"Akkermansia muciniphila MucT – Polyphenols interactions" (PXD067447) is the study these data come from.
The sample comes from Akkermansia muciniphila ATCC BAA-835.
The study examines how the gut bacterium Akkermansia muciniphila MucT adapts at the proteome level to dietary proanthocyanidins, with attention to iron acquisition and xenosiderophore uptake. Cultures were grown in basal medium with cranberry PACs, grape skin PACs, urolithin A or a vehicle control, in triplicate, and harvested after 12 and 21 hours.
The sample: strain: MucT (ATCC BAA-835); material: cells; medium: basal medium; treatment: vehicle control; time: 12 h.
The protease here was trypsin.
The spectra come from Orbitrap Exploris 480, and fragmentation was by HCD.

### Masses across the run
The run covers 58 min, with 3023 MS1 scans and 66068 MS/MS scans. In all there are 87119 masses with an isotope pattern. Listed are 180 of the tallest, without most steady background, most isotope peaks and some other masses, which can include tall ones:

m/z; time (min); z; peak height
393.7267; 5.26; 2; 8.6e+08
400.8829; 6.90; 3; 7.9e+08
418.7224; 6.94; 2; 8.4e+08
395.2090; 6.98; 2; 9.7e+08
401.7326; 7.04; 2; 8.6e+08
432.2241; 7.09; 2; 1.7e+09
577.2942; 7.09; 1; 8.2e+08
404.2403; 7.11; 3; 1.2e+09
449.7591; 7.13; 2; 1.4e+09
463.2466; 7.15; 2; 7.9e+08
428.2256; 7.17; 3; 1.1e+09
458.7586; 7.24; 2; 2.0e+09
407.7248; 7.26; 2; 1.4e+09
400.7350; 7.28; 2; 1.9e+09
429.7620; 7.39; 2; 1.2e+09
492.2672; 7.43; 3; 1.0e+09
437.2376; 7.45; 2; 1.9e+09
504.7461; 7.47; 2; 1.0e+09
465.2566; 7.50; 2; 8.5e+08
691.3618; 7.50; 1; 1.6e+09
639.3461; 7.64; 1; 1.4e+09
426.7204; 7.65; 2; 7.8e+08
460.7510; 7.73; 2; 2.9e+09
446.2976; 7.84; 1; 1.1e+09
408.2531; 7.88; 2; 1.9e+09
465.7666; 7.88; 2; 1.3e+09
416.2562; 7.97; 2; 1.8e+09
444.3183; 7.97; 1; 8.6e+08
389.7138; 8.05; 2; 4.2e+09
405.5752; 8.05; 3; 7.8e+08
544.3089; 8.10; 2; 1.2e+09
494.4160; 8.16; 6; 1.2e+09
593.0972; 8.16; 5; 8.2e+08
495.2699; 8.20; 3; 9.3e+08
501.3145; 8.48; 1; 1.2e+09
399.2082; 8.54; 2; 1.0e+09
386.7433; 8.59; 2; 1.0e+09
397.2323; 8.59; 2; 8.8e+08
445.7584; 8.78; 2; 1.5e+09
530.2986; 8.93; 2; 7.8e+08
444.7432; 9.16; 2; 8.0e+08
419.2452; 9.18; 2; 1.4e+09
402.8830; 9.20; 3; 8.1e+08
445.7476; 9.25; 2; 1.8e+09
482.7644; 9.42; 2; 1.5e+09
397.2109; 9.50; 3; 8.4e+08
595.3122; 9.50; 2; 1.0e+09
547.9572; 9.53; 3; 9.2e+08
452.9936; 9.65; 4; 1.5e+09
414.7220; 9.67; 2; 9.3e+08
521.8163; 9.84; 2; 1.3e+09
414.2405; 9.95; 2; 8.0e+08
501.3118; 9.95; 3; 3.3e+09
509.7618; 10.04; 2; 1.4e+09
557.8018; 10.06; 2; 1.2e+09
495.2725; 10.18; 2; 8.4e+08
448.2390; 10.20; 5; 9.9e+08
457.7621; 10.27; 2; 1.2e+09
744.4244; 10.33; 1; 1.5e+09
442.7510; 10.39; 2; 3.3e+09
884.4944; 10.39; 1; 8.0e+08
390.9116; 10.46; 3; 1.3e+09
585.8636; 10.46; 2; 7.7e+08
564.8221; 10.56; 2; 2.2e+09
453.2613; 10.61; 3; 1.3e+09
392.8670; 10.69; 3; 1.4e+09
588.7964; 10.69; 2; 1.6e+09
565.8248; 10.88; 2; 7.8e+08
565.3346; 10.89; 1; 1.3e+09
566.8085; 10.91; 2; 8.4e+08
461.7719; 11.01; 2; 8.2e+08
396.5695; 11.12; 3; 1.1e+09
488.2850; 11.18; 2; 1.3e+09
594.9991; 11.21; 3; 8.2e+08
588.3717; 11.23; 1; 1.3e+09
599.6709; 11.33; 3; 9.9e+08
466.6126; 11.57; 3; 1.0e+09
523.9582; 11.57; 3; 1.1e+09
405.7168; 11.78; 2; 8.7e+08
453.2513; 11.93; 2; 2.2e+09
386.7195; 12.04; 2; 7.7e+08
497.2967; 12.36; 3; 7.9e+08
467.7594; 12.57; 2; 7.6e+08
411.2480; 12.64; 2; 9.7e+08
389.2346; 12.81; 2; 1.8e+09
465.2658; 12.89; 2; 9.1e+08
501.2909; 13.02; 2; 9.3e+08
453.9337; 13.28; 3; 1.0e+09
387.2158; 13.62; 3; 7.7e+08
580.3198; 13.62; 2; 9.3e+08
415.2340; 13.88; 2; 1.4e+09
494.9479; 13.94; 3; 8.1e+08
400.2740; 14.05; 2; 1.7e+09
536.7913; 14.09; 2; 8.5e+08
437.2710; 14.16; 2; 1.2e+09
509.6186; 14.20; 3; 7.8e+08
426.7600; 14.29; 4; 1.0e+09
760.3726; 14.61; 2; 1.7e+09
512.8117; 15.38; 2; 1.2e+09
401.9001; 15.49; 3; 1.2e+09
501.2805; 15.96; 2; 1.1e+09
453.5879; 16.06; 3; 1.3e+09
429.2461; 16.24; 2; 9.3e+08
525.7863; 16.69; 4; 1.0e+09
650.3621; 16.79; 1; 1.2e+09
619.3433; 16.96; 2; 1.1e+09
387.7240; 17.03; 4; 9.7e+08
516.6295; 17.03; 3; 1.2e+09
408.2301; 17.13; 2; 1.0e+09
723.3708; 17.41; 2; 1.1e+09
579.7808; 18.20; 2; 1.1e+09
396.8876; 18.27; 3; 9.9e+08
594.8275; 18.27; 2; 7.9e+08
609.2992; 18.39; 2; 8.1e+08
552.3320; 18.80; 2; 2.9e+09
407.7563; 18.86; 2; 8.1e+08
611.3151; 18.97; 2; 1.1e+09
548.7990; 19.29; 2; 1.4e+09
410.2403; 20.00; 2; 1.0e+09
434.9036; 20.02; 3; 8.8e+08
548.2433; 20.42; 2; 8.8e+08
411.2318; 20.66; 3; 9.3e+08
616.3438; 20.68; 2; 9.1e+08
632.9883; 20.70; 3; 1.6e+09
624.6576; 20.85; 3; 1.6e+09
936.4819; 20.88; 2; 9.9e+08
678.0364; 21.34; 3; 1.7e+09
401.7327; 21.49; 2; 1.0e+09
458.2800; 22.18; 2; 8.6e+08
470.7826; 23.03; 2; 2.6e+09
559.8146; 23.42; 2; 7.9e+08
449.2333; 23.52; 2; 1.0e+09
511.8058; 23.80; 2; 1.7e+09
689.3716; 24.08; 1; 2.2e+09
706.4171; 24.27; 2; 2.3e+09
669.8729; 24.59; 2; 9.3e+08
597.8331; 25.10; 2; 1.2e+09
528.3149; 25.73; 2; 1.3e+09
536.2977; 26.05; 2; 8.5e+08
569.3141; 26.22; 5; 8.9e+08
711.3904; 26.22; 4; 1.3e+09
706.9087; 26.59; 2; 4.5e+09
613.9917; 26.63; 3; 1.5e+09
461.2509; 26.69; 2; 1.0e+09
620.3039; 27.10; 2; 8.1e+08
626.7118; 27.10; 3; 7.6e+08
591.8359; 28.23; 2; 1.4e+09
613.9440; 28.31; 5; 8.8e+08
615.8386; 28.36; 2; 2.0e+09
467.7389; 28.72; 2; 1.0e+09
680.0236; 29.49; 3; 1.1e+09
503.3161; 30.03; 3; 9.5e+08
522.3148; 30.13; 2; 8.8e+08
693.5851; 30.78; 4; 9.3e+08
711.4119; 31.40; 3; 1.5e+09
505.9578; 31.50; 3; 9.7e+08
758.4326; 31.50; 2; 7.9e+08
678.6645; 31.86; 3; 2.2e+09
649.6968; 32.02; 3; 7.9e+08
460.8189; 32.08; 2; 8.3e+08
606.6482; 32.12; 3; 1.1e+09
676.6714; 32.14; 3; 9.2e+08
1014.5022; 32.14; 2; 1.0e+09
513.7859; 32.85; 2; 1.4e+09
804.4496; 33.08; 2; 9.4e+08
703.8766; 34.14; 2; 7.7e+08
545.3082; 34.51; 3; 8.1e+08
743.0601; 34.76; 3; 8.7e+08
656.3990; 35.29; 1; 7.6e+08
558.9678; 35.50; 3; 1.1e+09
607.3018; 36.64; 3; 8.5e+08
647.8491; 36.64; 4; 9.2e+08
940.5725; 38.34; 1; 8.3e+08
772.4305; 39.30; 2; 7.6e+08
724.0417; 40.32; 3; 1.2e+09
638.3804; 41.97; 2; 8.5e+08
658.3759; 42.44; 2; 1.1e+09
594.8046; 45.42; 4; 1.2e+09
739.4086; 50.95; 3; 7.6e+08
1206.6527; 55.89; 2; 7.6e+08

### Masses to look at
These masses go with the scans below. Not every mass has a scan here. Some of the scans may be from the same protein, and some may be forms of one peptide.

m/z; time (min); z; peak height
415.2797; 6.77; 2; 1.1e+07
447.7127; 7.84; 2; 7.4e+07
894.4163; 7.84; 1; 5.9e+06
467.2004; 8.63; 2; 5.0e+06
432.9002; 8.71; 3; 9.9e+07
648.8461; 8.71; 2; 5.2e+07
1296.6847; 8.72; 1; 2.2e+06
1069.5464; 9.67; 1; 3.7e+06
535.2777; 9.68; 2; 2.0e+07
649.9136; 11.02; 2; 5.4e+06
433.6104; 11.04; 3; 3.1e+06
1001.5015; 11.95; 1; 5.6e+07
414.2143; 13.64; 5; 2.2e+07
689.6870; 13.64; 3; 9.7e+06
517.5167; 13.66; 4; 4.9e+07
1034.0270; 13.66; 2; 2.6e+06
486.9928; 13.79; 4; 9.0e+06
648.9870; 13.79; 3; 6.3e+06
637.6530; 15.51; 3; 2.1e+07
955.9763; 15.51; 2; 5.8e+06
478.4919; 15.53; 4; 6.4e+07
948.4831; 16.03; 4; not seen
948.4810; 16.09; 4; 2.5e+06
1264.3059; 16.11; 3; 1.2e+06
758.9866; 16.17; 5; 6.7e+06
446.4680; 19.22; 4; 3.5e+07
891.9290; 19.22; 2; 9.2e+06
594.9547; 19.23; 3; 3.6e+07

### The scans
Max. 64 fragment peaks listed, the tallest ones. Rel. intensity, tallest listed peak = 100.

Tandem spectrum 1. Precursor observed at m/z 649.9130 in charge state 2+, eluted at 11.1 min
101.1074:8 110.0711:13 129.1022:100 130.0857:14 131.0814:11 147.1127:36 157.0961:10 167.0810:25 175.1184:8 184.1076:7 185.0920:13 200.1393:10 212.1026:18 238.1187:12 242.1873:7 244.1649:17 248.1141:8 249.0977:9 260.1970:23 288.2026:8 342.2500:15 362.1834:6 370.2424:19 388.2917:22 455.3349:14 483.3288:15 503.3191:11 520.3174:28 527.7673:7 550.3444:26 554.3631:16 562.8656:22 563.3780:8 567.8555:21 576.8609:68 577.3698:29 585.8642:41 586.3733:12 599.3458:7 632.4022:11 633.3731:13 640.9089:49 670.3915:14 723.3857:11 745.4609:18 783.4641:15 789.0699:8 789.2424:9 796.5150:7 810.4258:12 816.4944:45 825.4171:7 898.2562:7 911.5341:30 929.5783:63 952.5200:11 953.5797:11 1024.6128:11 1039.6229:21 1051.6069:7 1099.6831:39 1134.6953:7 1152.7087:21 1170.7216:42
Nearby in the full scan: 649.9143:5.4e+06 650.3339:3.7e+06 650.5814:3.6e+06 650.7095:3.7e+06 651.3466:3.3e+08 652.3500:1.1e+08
Rank 1: KAQEAKKAAILK
Match confidence: 90%
Source protein: a variant or close relative of EF-hand domain-containing protein (CXT95_04280, A0AAX0WLT7)
Explained peaks: 101.1074 (a1), 129.1022 (y1-H2O), 130.0857 (y1-NH3), 147.1127 (y1), 200.1393 (b2), 242.1873 (y2-H2O), 260.1970 (y2), 520.3174 (b10^2+), 550.3444 (y10^2+), 567.8555 (b11-H2O^2+), 576.8609 (b11^2+), 585.8642 (y11^2+), 640.9089 (precursor-H2O^2+), 1039.6229 (b10), 1099.6831 (y10), 1134.6953 (b11-H2O), 1152.7087 (b11), 1170.7216 (y11)

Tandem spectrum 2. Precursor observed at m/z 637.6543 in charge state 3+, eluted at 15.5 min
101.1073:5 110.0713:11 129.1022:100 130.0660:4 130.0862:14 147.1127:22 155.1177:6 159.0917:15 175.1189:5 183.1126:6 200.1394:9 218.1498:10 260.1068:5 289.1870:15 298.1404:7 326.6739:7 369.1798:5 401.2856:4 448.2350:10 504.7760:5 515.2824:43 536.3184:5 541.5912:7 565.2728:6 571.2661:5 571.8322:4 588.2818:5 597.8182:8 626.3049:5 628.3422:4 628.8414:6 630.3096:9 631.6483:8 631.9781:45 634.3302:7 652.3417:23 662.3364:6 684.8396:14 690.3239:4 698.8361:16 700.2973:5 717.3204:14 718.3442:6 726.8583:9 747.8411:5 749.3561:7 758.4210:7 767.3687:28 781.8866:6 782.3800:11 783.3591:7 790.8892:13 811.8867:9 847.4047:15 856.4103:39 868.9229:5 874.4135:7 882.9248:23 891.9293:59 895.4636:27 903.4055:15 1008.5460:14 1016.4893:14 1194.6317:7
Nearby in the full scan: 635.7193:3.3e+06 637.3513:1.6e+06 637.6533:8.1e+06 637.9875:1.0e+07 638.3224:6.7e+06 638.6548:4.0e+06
Rank 1: KAMQEEWLKDHPEAAK
Match confidence: 99%
Source protein: EF-hand domain-containing protein (CXT95_04280, A0AAX0WLT7)
Explained peaks: 101.1073 (a1), 110.0713 (immonium H), 129.1022 (y1-H2O), 130.0862 (y1-NH3), 147.1127 (y1), 159.0917 (immonium W), 183.1126 (b2-NH3), 200.1394 (b2), 218.1498 (y2), 260.1068 (int. MQ), 289.1870 (y3), 298.1404 (int. PEA), 326.6739 (y6^2+), 369.1798 (int. PEAA), 448.2350 (y8^2+), 504.7760 (y9^2+), 515.2824 (y5), 588.2818 (b5), 597.8182 (y10^2+), 630.3096 (b10^2+), 631.6483 (precursor-H2O^3+), 631.9781 (precursor-NH3^3+), 634.3302 (y6-H2O), 652.3417 (y6), 662.3364 (y11^2+), 690.3239 (b11-NH3^2+), 698.8361 (b11^2+), 700.2973 (b6-NH3), 717.3204 (b6), 718.3442 (y12-NH3^2+), 726.8583 (y12^2+), 749.3561 (y7-H2O), 767.3687 (y7), 781.8866 (y13-H2O^2+), 782.3800 (y13-NH3^2+), 790.8892 (y13^2+), 811.8867 (b13^2+), 847.4047 (b14^2+), 856.4103 (y14^2+), 874.4135 (b15-NH3^2+), 882.9248 (b15^2+), 891.9293 (y15^2+), 895.4636 (y8), 903.4055 (b7), 1008.5460 (y9), 1016.4893 (b8), 1194.6317 (y10)

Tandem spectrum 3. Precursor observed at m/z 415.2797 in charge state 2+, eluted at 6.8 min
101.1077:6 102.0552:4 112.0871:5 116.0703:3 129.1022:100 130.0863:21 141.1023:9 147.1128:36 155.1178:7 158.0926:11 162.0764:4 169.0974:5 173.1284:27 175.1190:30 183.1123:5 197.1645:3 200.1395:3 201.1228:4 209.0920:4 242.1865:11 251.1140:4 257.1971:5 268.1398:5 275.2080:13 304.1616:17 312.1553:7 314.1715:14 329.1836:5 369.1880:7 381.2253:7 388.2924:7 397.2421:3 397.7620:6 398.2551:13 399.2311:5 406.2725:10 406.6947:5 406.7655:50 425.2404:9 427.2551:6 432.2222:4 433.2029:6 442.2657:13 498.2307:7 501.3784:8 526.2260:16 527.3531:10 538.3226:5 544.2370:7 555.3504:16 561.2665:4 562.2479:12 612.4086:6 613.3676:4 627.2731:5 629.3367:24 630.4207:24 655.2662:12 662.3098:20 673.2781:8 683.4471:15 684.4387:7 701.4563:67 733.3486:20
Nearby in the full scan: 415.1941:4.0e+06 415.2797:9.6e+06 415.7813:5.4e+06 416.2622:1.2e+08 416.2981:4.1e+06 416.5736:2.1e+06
Rank 1: KAEILKK
Match confidence: 99%
Source protein: EF-hand domain-containing protein (CXT95_04280, A0AAX0WLT7)
Explained peaks: 101.1077 (a1), 102.0552 (immonium E), 129.1022 (y1-H2O), 130.0863 (y1-NH3), 147.1128 (y1), 183.1123 (b2-NH3), 200.1395 (b2), 242.1865 (int. LK), 257.1971 (y2-H2O), 275.2080 (y2), 312.1553 (b3-NH3), 314.1715 (int. AEI), 329.1836 (b3), 388.2924 (y3), 406.2725 (precursor-H2O^2+), 406.7655 (precursor-NH3^2+), 425.2404 (b4-NH3), 427.2551 (int. AEIL), 442.2657 (b4), 501.3784 (y4), 527.3531 (a5), 538.3226 (b5-NH3), 555.3504 (b5), 612.4086 (y5-H2O), 630.4207 (y5), 683.4471 (b6), 701.4563 (y6)

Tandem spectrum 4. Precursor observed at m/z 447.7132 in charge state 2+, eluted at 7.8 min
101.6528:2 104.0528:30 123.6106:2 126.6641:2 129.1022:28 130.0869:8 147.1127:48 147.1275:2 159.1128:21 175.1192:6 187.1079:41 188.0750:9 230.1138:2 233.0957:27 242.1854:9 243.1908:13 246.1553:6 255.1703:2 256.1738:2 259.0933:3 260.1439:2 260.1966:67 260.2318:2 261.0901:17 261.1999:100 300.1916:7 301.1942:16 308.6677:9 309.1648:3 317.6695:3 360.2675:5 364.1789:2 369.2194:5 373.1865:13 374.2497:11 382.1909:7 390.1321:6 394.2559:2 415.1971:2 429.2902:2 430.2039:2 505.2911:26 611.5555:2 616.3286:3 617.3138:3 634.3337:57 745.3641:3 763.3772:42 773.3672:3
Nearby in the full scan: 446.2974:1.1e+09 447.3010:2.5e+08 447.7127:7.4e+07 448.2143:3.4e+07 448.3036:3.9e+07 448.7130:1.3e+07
Rank 1: MEEMKAR
Match confidence: 99%
Source protein: EF-hand domain-containing protein (CXT95_04280, A0AAX0WLT7)
Explained peaks: 104.0528 (immonium M), 175.1192 (y1), 233.0957 (a2), 246.1553 (y2), 261.0901 (b2), 308.6677 (y5-H2O^2+), 317.6695 (y5^2+), 373.1865 (y6-H2O^2+), 374.2497 (y3), 382.1909 (y6^2+), 390.1321 (b3), 505.2911 (y4), 616.3286 (y5-H2O), 634.3337 (y5), 745.3641 (y6-H2O), 763.3772 (y6)

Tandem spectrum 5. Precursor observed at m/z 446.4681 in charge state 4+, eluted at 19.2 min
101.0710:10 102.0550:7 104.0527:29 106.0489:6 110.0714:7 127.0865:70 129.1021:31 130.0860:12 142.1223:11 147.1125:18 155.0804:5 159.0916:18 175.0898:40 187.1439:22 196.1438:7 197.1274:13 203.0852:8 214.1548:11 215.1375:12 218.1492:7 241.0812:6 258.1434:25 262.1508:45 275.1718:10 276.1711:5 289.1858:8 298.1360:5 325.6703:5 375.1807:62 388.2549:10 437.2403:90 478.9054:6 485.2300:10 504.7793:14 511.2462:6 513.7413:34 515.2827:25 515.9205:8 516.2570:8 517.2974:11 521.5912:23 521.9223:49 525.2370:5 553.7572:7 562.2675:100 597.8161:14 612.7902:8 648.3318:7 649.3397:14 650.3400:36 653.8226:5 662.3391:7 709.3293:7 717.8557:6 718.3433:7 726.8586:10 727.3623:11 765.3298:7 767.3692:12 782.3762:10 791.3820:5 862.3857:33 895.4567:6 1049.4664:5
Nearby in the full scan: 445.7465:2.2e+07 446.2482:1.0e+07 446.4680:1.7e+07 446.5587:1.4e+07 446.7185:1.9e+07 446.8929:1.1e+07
Compared with scan 2, the neutral mass is about 128.10 Da lighter. Shared peaks include scan 2's y3, y5, y7, y8, y9^2+, y10^2+, y11^2+ and y12^2+.
Rank 1: AMQEEWLKDHPEAAK
Match confidence: 99%
Source protein: EF-hand domain-containing protein (CXT95_04280, A0AAX0WLT7)
Explained peaks: 101.0710 (immonium Q), 102.0550 (immonium E), 104.0527 (immonium M), 110.0714 (immonium H), 129.1021 (y1-H2O), 130.0860 (y1-NH3), 147.1125 (y1), 159.0916 (immonium W), 175.0898 (a2), 203.0852 (b2), 218.1492 (y2), 258.1434 (y5^2+), 289.1858 (y3), 375.1807 (y7-H2O^2+), 504.7793 (y9^2+), 515.2827 (y5), 597.8161 (y10^2+), 653.8226 (y11-NH3^2+), 662.3391 (y11^2+), 717.8557 (y12-H2O^2+), 718.3433 (y12-NH3^2+), 726.8586 (y12^2+), 727.3623 (y12^2+ 13C), 767.3692 (y7), 782.3762 (y13-NH3^2+), 895.4567 (y8)

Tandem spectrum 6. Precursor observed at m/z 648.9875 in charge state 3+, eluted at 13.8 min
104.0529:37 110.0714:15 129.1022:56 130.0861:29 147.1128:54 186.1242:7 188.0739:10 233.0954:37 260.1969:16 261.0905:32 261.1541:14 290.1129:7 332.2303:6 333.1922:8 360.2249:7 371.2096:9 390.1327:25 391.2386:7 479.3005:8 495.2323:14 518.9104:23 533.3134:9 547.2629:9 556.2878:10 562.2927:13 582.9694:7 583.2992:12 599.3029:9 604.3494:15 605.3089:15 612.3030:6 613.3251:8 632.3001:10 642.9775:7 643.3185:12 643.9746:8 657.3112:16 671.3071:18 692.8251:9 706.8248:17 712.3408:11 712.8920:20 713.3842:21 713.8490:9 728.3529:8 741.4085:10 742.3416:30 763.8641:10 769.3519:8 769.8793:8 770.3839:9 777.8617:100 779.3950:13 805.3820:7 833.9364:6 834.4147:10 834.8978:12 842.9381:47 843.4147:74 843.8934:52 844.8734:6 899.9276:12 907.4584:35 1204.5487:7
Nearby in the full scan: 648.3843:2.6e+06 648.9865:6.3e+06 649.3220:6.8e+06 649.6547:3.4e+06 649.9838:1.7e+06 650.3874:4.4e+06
Against scan 4, the neutral mass is about 1050.53 Da heavier. The peaks in common include that scan's b2 and b3. Shifted by that mass, divided by the ion's charge: that scan's y5^2+ to 842.9381 (y15^2+ here), y6^2+ to 907.4584 (y16^2+ here).
Rank 1: MEEMKARQEAHAAAMIK
Match confidence: 99%
Source protein: EF-hand domain-containing protein (CXT95_04280, A0AAX0WLT7)
Explained peaks: 104.0529 (immonium M), 110.0714 (immonium H), 129.1022 (y1-H2O), 130.0861 (y1-NH3), 147.1128 (y1), 233.0954 (a2), 260.1969 (y2), 261.0905 (b2), 371.2096 (y7^2+), 390.1327 (b3), 391.2386 (y3), 533.3134 (y5), 562.2927 (y15^3+), 604.3494 (y6), 605.3089 (y16^3+), 613.3251 (y11^2+), 642.9775 (precursor-H2O^3+), 643.3185 (precursor-NH3^3+), 671.3071 (b11^2+), 706.8248 (b12^2+), 712.8920 (y13^2+), 741.4085 (y7), 742.3416 (b13^2+), 769.3519 (b14-NH3^2+), 777.8617 (b14^2+), 833.9364 (y15-H2O^2+), 834.4147 (y15-NH3^2+), 842.9381 (y15^2+), 899.9276 (b16^2+), 907.4584 (y16^2+), 1204.5487 (b10)

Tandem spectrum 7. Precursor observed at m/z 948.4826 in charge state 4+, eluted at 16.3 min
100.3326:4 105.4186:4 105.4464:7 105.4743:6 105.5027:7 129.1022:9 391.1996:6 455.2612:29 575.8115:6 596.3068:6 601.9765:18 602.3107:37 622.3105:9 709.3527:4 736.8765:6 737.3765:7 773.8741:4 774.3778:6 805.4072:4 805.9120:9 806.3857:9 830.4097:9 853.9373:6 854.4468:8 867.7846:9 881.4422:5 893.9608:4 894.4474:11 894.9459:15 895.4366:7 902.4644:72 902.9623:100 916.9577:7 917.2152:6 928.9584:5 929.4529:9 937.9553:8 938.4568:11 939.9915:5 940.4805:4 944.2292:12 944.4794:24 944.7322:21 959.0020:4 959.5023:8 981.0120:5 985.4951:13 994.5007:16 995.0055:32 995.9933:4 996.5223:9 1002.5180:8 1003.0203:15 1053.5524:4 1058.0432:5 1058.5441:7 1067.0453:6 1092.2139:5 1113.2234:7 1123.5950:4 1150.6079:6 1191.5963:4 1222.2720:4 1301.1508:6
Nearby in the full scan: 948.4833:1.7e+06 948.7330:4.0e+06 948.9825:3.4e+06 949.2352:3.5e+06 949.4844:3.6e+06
Rank 1: KFDKDGDGKLSPEELQSIPPHHGQPGPHHAVPGGPK
Match confidence: 90%
Source protein: EF-hand domain-containing protein (CXT95_04280, A0AAX0WLT7)
Explained peaks: 129.1022 (y1-H2O), 391.1996 (b3), 455.2612 (y5), 575.8115 (y12^2+), 596.3068 (b11^2+), 601.9765 (y18^3+), 602.3107 (y18^3+ 13C), 709.3527 (b13^2+), 736.8765 (y15^2+), 737.3765 (y15^2+ 13C), 773.8741 (b14^2+), 774.3778 (b14^2+ 13C), 805.4072 (y16^2+), 830.4097 (b15^2+), 853.9373 (y17^2+), 893.9608 (y18-NH3^2+), 894.4474 (b16^2+), 894.9459 (b16^2+ 13C), 902.4644 (y18^2+), 902.9623 (y18^2+ 13C), 928.9584 (b17-H2O^2+), 929.4529 (b17-NH3^2+), 937.9553 (b17^2+), 938.4568 (b17^2+ 13C), 944.2292 (precursor-NH3^4+), 944.4794 (precursor-NH3^4+ 13C), 944.7322 (precursor-NH3^4+ 13C2), 959.0020 (y19^2+), 959.5023 (y19^2+ 13C), 985.4951 (b18-H2O^2+), 994.5007 (b18^2+), 995.0055 (b18^2+ 13C), 996.5223 (y10), 1002.5180 (y20^2+), 1003.0203 (y20^2+ 13C), 1053.5524 (y11), 1058.0432 (y21-NH3^2+), 1058.5441 (y21-NH3^2+ 13C), 1150.6079 (y12), 1191.5963 (b11)

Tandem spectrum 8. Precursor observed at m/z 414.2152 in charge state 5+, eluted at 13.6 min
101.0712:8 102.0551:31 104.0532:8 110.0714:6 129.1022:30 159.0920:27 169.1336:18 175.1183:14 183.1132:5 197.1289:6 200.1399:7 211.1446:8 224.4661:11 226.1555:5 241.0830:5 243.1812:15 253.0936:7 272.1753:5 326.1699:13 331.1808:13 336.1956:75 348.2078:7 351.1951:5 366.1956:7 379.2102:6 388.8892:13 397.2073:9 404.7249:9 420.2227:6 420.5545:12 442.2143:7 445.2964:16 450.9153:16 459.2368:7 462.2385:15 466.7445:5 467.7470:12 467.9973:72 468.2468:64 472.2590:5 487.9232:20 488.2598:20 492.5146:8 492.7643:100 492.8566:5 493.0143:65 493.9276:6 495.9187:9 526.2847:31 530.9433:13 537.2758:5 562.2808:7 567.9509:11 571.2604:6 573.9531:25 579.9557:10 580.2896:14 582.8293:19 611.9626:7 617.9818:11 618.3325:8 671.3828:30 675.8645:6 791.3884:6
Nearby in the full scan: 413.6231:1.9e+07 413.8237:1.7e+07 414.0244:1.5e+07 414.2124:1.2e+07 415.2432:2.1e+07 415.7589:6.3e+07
Relative to scan 2, this peptide measures about 156.10 Da heavier. The peaks in common include scan 2's b2. Moved by the same mass, divided by the ion's charge: scan 2's y5 to 671.3828 (y6 here), y6^2+ to 404.7249 (y7^2+ here), y8^2+ to 526.2847 (y9^2+ here), y9^2+ to 582.8293 (y10^2+ here), y10^2+ to 675.8645 (y11^2+ here).
Rank 1: KAMQEEWLKDHPEAAKR
Match confidence: 99%
Source protein: EF-hand domain-containing protein (CXT95_04280, A0AAX0WLT7)
Explained peaks: 101.0712 (immonium Q), 102.0551 (immonium E), 104.0532 (immonium M), 110.0714 (immonium H), 159.0920 (immonium W), 175.1183 (y1), 183.1132 (b2-NH3), 200.1399 (b2), 224.4661 (y6^3+), 331.1808 (b3), 336.1956 (y6^2+), 351.1951 (y9^3+), 388.8892 (y10^3+), 404.7249 (y7^2+), 442.2143 (b4-NH3), 450.9153 (y11^3+), 459.2368 (b4), 462.2385 (y8^2+), 493.9276 (y12^3+), 526.2847 (y9^2+), 571.2604 (b5-NH3), 582.8293 (y10^2+), 671.3828 (y6), 675.8645 (y11^2+)

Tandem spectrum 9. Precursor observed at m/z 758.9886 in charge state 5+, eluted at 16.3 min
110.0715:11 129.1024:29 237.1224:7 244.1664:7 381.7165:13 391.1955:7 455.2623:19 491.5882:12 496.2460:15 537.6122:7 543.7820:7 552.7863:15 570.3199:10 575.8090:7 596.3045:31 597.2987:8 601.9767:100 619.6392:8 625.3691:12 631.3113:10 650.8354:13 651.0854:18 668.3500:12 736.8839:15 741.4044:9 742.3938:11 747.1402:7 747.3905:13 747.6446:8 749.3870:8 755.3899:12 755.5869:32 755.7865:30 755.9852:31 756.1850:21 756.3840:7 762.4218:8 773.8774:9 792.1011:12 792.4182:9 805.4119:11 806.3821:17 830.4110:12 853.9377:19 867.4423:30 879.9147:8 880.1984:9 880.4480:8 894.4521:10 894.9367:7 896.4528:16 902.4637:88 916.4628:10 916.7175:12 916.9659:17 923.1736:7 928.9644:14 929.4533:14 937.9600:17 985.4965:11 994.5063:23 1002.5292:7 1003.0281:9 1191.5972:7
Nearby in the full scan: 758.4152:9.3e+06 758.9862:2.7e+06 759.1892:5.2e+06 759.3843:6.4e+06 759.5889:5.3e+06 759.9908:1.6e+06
Same neutral mass as scan 7, in a different charge state and at about the same time. Recurring here: that scan's y5, y12^2+, y15^2+, y16^2+, y17^2+, y18^2+, y18^3+ and y20^2+.
Rank 1: KFDKDGDGKLSPEELQSIPPHHGQPGPHHAVPGGPK
Match confidence: 99%
Source protein: EF-hand domain-containing protein (CXT95_04280, A0AAX0WLT7)
Explained peaks: 110.0715 (immonium H), 129.1024 (y1-H2O), 244.1664 (y2), 381.7165 (y8^2+), 391.1955 (b3), 455.2623 (y5), 491.5882 (y15^3+), 496.2460 (b9^2+), 543.7820 (b10-H2O^2+), 552.7863 (b10^2+), 575.8090 (y12^2+), 596.3045 (b11^2+), 601.9767 (y18^3+), 625.3691 (y7), 668.3500 (y14^2+), 736.8839 (y15^2+), 755.3899 (precursor-H2O^5+), 755.5869 (precursor-NH3^5+), 755.7865 (precursor-NH3^5+ 13C), 755.9852 (precursor-NH3^5+ 13C2), 756.1850 (precursor-NH3^5+ 13C3), 762.4218 (y8), 773.8774 (b14^2+), 805.4119 (y16^2+), 806.3821 (b7), 830.4110 (b15^2+), 853.9377 (y17^2+), 867.4423 (y25^3+), 894.4521 (b16^2+), 896.4528 (y26^3+), 902.4637 (y18^2+), 928.9644 (b17-H2O^2+), 929.4533 (b17-NH3^2+), 937.9600 (b17^2+), 985.4965 (b18-H2O^2+), 994.5063 (b18^2+), 1002.5292 (y20^2+), 1003.0281 (y20^2+ 13C), 1191.5972 (b11)

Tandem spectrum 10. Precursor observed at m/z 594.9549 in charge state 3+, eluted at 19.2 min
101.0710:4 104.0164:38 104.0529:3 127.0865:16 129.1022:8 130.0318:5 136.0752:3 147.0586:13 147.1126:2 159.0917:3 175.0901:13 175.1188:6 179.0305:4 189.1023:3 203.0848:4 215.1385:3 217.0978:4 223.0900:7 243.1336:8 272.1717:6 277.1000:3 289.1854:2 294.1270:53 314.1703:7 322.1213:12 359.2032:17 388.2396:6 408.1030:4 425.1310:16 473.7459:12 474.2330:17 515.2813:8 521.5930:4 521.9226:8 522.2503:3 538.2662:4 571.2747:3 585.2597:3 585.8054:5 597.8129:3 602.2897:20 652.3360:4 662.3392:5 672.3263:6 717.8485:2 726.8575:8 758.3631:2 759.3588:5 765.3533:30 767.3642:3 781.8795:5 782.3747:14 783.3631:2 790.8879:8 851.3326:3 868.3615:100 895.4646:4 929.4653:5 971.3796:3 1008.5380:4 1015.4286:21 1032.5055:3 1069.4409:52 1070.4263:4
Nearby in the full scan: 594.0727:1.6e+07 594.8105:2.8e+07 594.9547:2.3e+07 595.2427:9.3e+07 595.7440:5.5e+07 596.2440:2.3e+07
Same neutral mass as scan 5, in a different charge state and at about the same time. Shared peaks include scan 5's y1, y3, y5, y7, y8, y10^2+, y11^2+ and y12^2+.
Rank 1: AMQEEWLKDHPEAAK
Match confidence: 99%
Source protein: EF-hand domain-containing protein (CXT95_04280, A0AAX0WLT7)
Explained peaks: 101.0710 (immonium Q), 104.0529 (immonium M), 129.1022 (y1-H2O), 147.1126 (y1), 159.0917 (immonium W), 175.0901 (a2), 203.0848 (b2), 289.1854 (y3), 515.2813 (y5), 571.2747 (y14^3+), 597.8129 (y10^2+), 652.3360 (y6), 662.3392 (y11^2+), 717.8485 (y12-H2O^2+), 726.8575 (y12^2+), 767.3642 (y7), 781.8795 (y13-H2O^2+), 782.3747 (y13-NH3^2+), 783.3631 (b13^2+), 790.8879 (y13^2+), 895.4646 (y8), 1008.5380 (y9)

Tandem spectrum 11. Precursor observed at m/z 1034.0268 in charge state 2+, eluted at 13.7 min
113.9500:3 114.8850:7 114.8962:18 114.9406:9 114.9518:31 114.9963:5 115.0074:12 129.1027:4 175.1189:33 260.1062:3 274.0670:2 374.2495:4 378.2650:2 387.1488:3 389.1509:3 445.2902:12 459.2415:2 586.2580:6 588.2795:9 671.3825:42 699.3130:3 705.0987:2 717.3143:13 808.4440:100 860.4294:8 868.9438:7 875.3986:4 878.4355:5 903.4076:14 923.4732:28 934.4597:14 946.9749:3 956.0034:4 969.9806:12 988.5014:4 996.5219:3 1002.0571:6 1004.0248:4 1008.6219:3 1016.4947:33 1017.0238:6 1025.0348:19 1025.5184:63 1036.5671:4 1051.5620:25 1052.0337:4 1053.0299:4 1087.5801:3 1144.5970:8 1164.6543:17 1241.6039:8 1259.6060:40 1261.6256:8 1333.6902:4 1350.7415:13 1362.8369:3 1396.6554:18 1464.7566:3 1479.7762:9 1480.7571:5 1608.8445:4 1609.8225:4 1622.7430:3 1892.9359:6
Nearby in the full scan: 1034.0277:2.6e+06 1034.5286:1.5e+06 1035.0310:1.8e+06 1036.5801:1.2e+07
The same neutral mass as scan 8, at another charge and at about the same time. The peaks in common include scan 8's b4, y1 and y6.
Rank 1: KAMQEEWLKDHPEAAKR
Match confidence: 99%
Source protein: EF-hand domain-containing protein (CXT95_04280, A0AAX0WLT7)
Explained peaks: 175.1189 (y1), 260.1062 (int. MQ), 374.2495 (y3), 387.1488 (int. QEE), 389.1509 (int. MQE), 445.2902 (y4), 459.2415 (b4), 588.2795 (b5), 671.3825 (y6), 699.3130 (b6-H2O), 717.3143 (b6), 808.4440 (y7), 860.4294 (y14-NH3^2+), 868.9438 (y14^2+), 903.4076 (b7), 923.4732 (y8), 934.4597 (y15^2+), 946.9749 (b16^2+), 969.9806 (y16^2+), 988.5014 (a8), 1016.4947 (b8), 1025.0348 (precursor-H2O^2+), 1025.5184 (precursor-NH3^2+), 1051.5620 (y9), 1144.5970 (b9), 1164.6543 (y10), 1241.6039 (b10-H2O), 1259.6060 (b10), 1333.6902 (y11-NH3), 1350.7415 (y11), 1396.6554 (b11), 1479.7762 (y12), 1608.8445 (y13), 1622.7430 (b13), 1892.9359 (b16)

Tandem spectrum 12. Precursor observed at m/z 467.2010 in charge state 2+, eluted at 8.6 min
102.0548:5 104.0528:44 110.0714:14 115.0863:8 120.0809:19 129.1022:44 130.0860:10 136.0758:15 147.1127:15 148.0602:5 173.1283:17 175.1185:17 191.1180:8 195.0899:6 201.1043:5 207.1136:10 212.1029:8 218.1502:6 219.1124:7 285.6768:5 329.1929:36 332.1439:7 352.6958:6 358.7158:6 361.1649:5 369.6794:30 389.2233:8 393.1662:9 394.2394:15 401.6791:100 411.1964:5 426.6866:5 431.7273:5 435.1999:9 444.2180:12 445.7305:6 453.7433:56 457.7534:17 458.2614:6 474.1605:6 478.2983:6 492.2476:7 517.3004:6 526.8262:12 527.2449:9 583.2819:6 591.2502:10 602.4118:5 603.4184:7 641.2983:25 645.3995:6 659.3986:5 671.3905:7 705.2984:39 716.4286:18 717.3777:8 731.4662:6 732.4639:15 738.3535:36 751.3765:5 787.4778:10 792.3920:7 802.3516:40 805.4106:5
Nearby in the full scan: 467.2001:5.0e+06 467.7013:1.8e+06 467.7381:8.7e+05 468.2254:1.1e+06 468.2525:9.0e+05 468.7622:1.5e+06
Rank 1: MPNM[Oxidation]DGPR
Match confidence: 99%
Source protein: EF-hand domain-containing protein (CXT95_04280, A0AAX0WLT7)
Explained peaks: 104.0528 (immonium M), 175.1185 (y1), 201.1043 (a2), 329.1929 (y3), 369.6794 (y7-CH4SO^2+), 393.1662 (y7-NH3^2+), 401.6791 (y7^2+), 435.1999 (precursor-CH4SO^2+), 444.2180 (y4), 591.2502 (y5), 641.2983 (y6-CH4SO), 705.2984 (y6), 738.3535 (y7-CH4SO), 802.3516 (y7)

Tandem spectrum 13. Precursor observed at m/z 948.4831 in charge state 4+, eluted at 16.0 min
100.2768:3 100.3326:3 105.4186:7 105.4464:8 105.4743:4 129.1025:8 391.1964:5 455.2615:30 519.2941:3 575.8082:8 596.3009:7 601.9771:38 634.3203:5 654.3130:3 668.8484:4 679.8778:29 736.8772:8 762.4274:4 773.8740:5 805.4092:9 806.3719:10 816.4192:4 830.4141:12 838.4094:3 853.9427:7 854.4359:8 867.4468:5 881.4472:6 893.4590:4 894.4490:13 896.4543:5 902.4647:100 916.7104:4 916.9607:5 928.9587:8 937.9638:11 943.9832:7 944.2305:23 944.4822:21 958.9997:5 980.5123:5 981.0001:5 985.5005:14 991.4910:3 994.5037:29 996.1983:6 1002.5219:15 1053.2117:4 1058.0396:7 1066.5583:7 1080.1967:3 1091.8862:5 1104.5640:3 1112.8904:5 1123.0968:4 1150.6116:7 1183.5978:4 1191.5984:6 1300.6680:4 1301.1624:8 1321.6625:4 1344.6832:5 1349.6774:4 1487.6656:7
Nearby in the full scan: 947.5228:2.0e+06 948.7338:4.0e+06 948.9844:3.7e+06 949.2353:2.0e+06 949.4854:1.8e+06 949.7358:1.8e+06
The same precursor as scan 7 and at about the same time. The peaks in common include scan 7's y12^2+, y15^2+, y16^2+, y17^2+, y18^2+, y18^3+, y19^2+ and y20^2+.
Rank 1: KFDKDGDGKLSPEELQSIPPHHGQPGPHHAVPGGPK
Match confidence: 99%
Source protein: EF-hand domain-containing protein (CXT95_04280, A0AAX0WLT7)
Explained peaks: 129.1025 (y1-H2O), 391.1964 (b3), 455.2615 (y5), 519.2941 (b4), 575.8082 (y12^2+), 596.3009 (b11^2+), 601.9771 (y18^3+), 634.3203 (b5), 654.3130 (int. PPHHGQ), 736.8772 (y15^2+), 762.4274 (y8), 773.8740 (b14^2+), 805.4092 (y16^2+), 806.3719 (b7), 830.4141 (b15^2+), 838.4094 (b23^3+), 853.9427 (y17^2+), 867.4468 (y25^3+), 894.4490 (b16^2+), 896.4543 (y26^3+), 902.4647 (y18^2+), 928.9587 (b17-H2O^2+), 937.9638 (b17^2+), 943.9832 (precursor-H2O^4+), 944.2305 (precursor-NH3^4+), 944.4822 (precursor-NH3^4+ 13C), 958.9997 (y19^2+), 985.5005 (b18-H2O^2+), 991.4910 (b9), 994.5037 (b18^2+), 1002.5219 (y20^2+), 1053.2117 (y31^3+), 1058.0396 (y21-NH3^2+), 1066.5583 (y21^2+), 1104.5640 (b10), 1112.8904 (b31^3+), 1123.0968 (y22^2+), 1150.6116 (y12), 1191.5984 (b11), 1300.6680 (y25^2+), 1301.1624 (y25^2+ 13C)

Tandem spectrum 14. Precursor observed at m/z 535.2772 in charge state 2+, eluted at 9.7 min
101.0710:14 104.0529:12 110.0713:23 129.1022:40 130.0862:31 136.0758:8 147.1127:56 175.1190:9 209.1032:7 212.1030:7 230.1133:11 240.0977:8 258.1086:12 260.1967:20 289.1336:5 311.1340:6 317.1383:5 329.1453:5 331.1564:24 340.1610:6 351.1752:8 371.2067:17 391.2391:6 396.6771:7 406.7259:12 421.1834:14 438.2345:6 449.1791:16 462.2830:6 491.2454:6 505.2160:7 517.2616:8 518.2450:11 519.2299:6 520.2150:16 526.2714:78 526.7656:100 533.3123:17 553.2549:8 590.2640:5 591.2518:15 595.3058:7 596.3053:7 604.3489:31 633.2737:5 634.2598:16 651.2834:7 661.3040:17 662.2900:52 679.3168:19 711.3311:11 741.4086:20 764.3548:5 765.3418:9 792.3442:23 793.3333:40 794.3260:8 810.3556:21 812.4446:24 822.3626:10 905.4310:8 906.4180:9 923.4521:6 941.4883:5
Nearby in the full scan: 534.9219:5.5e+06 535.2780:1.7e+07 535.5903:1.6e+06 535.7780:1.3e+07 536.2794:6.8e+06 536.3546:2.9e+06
Against scan 6, the neutral mass is about 875.40 Da lighter. Recurring here: scan 6's y1, y2, y3, y5, y6, y7 and y7^2+. Moved by the same mass, divided by the ion's charge: that scan's b10 to 329.1453 (b3 here), b14^2+ to 340.1610 (b7^2+ here).
Rank 1: QEAHAAAMIK
Match confidence: 99%
Source protein: EF-hand domain-containing protein (CXT95_04280, A0AAX0WLT7)
Explained peaks: 101.0710 (a1), 104.0529 (immonium M), 110.0713 (immonium H), 129.1022 (y1-H2O), 130.0862 (y1-NH3), 147.1127 (y1), 209.1032 (int. AH), 230.1133 (a2), 240.0977 (b2-H2O), 258.1086 (b2), 260.1967 (y2), 311.1340 (b3-H2O), 329.1453 (b3), 331.1564 (b7-H2O^2+), 340.1610 (b7^2+), 351.1752 (int. AHAA), 371.2067 (y7^2+), 391.2391 (y3), 396.6771 (b8-H2O^2+), 406.7259 (y8^2+), 449.1791 (b4-NH3), 519.2299 (b5-H2O), 520.2150 (b5-NH3), 526.2714 (precursor-H2O^2+), 526.7656 (precursor-NH3^2+), 533.3123 (y5), 590.2640 (b6-H2O), 591.2518 (b6-NH3), 604.3489 (y6), 661.3040 (b7-H2O), 662.2900 (b7-NH3), 679.3168 (b7), 741.4086 (y7), 792.3442 (b8-H2O), 793.3333 (b8-NH3), 810.3556 (b8), 812.4446 (y8), 905.4310 (b9-H2O), 906.4180 (b9-NH3), 941.4883 (y9)

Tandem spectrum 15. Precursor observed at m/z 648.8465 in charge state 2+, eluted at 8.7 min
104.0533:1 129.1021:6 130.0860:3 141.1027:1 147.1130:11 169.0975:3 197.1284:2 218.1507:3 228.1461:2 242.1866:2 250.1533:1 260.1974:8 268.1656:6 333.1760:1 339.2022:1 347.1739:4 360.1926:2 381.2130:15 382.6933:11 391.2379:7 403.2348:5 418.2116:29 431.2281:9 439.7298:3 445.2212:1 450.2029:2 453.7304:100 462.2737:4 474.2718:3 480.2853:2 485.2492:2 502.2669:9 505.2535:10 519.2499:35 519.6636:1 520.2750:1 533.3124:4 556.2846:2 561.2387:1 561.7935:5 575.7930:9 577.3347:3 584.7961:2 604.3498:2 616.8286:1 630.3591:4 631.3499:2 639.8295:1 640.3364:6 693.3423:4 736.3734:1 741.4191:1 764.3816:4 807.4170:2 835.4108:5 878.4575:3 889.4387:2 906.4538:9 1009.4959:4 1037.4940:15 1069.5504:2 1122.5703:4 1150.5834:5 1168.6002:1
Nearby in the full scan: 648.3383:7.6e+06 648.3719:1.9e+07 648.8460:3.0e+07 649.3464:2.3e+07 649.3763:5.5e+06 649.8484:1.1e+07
Compared with scan 14, this peptide measures about 227.14 Da heavier. The peaks in common include that scan's y1, y2, y3, y5 and y6. Moved by the same mass, divided by the ion's charge: scan 14's b2 to 485.2492 (b4 here), b3 to 556.2846 (b5 here), b7 to 906.4538 (b9 here), b7^2+ to 453.7304 (b9^2+ here), b8 to 1037.4940 (b10 here).
Rank 1: ARQEAHAAAMIK
Match confidence: 99%
Source protein: EF-hand domain-containing protein (CXT95_04280, A0AAX0WLT7)
Explained peaks: 104.0533 (immonium M), 129.1021 (y1-H2O), 130.0860 (y1-NH3), 147.1130 (y1), 228.1461 (b2), 242.1866 (y2-H2O), 260.1974 (y2), 347.1739 (b6^2+), 382.6933 (b7^2+), 391.2379 (y3), 418.2116 (b8^2+), 445.2212 (b9-NH3^2+), 453.7304 (b9^2+), 462.2737 (y4), 485.2492 (b4), 519.2499 (b10^2+), 533.3124 (y5), 556.2846 (b5), 575.7930 (b11^2+), 604.3498 (y6), 640.3364 (precursor-NH3^2+), 693.3423 (b6), 764.3816 (b7), 835.4108 (b8), 878.4575 (a9), 889.4387 (b9-NH3), 906.4538 (b9), 1009.4959 (a10), 1037.4940 (b10), 1069.5504 (y10), 1150.5834 (b11)

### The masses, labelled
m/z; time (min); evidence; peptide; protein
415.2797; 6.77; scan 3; KAEILKK; EF-hand domain-containing protein (A0AAX0WLT7)
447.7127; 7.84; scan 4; MEEMKAR; EF-hand domain-containing protein (A0AAX0WLT7)
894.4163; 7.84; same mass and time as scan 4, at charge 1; MEEMKAR; EF-hand domain-containing protein (A0AAX0WLT7)
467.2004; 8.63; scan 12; MPNM[Oxidation]DGPR; EF-hand domain-containing protein (A0AAX0WLT7)
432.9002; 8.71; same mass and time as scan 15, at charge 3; ARQEAHAAAMIK; EF-hand domain-containing protein (A0AAX0WLT7)
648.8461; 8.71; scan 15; ARQEAHAAAMIK; EF-hand domain-containing protein (A0AAX0WLT7)
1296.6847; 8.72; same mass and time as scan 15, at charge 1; ARQEAHAAAMIK; EF-hand domain-containing protein (A0AAX0WLT7)
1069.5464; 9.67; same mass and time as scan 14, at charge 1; QEAHAAAMIK; EF-hand domain-containing protein (A0AAX0WLT7)
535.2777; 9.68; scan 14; QEAHAAAMIK; EF-hand domain-containing protein (A0AAX0WLT7)
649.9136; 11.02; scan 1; KAQEAKKAAILK; a variant or close relative of EF-hand domain-containing protein (A0AAX0WLT7)
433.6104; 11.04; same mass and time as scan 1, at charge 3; KAQEAKKAAILK; a variant or close relative of EF-hand domain-containing protein (A0AAX0WLT7)
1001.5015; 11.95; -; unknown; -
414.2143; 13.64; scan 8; KAMQEEWLKDHPEAAKR; EF-hand domain-containing protein (A0AAX0WLT7)
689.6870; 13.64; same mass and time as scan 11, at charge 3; KAMQEEWLKDHPEAAKR; EF-hand domain-containing protein (A0AAX0WLT7)
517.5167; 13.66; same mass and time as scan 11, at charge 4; KAMQEEWLKDHPEAAKR; EF-hand domain-containing protein (A0AAX0WLT7)
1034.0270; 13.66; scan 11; KAMQEEWLKDHPEAAKR; EF-hand domain-containing protein (A0AAX0WLT7)
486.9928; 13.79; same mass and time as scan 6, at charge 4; MEEMKARQEAHAAAMIK; EF-hand domain-containing protein (A0AAX0WLT7)
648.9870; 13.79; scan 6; MEEMKARQEAHAAAMIK; EF-hand domain-containing protein (A0AAX0WLT7)
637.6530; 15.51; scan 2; KAMQEEWLKDHPEAAK; EF-hand domain-containing protein (A0AAX0WLT7)
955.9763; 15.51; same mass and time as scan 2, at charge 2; KAMQEEWLKDHPEAAK; EF-hand domain-containing protein (A0AAX0WLT7)
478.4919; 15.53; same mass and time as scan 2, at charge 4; KAMQEEWLKDHPEAAK; EF-hand domain-containing protein (A0AAX0WLT7)
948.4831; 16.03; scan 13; KFDKDGDGKLSPEELQSIPPHHGQPGPHHAVPGGPK; EF-hand domain-containing protein (A0AAX0WLT7)
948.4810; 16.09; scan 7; KFDKDGDGKLSPEELQSIPPHHGQPGPHHAVPGGPK; EF-hand domain-containing protein (A0AAX0WLT7)
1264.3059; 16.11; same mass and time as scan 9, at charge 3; KFDKDGDGKLSPEELQSIPPHHGQPGPHHAVPGGPK; EF-hand domain-containing protein (A0AAX0WLT7)
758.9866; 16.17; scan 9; KFDKDGDGKLSPEELQSIPPHHGQPGPHHAVPGGPK; EF-hand domain-containing protein (A0AAX0WLT7)
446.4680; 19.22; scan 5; AMQEEWLKDHPEAAK; EF-hand domain-containing protein (A0AAX0WLT7)
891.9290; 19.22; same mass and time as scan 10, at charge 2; AMQEEWLKDHPEAAK; EF-hand domain-containing protein (A0AAX0WLT7)
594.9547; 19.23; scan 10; AMQEEWLKDHPEAAK; EF-hand domain-containing protein (A0AAX0WLT7)

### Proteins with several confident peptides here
- Scans 1, 2, 3, 4, 5, 6, 7, 8, 9, 10, 11, 12, 13, 14 and 15: 11 peptides of EF-hand domain-containing protein (CXT95_04280, A0AAX0WLT7) or of its close relatives.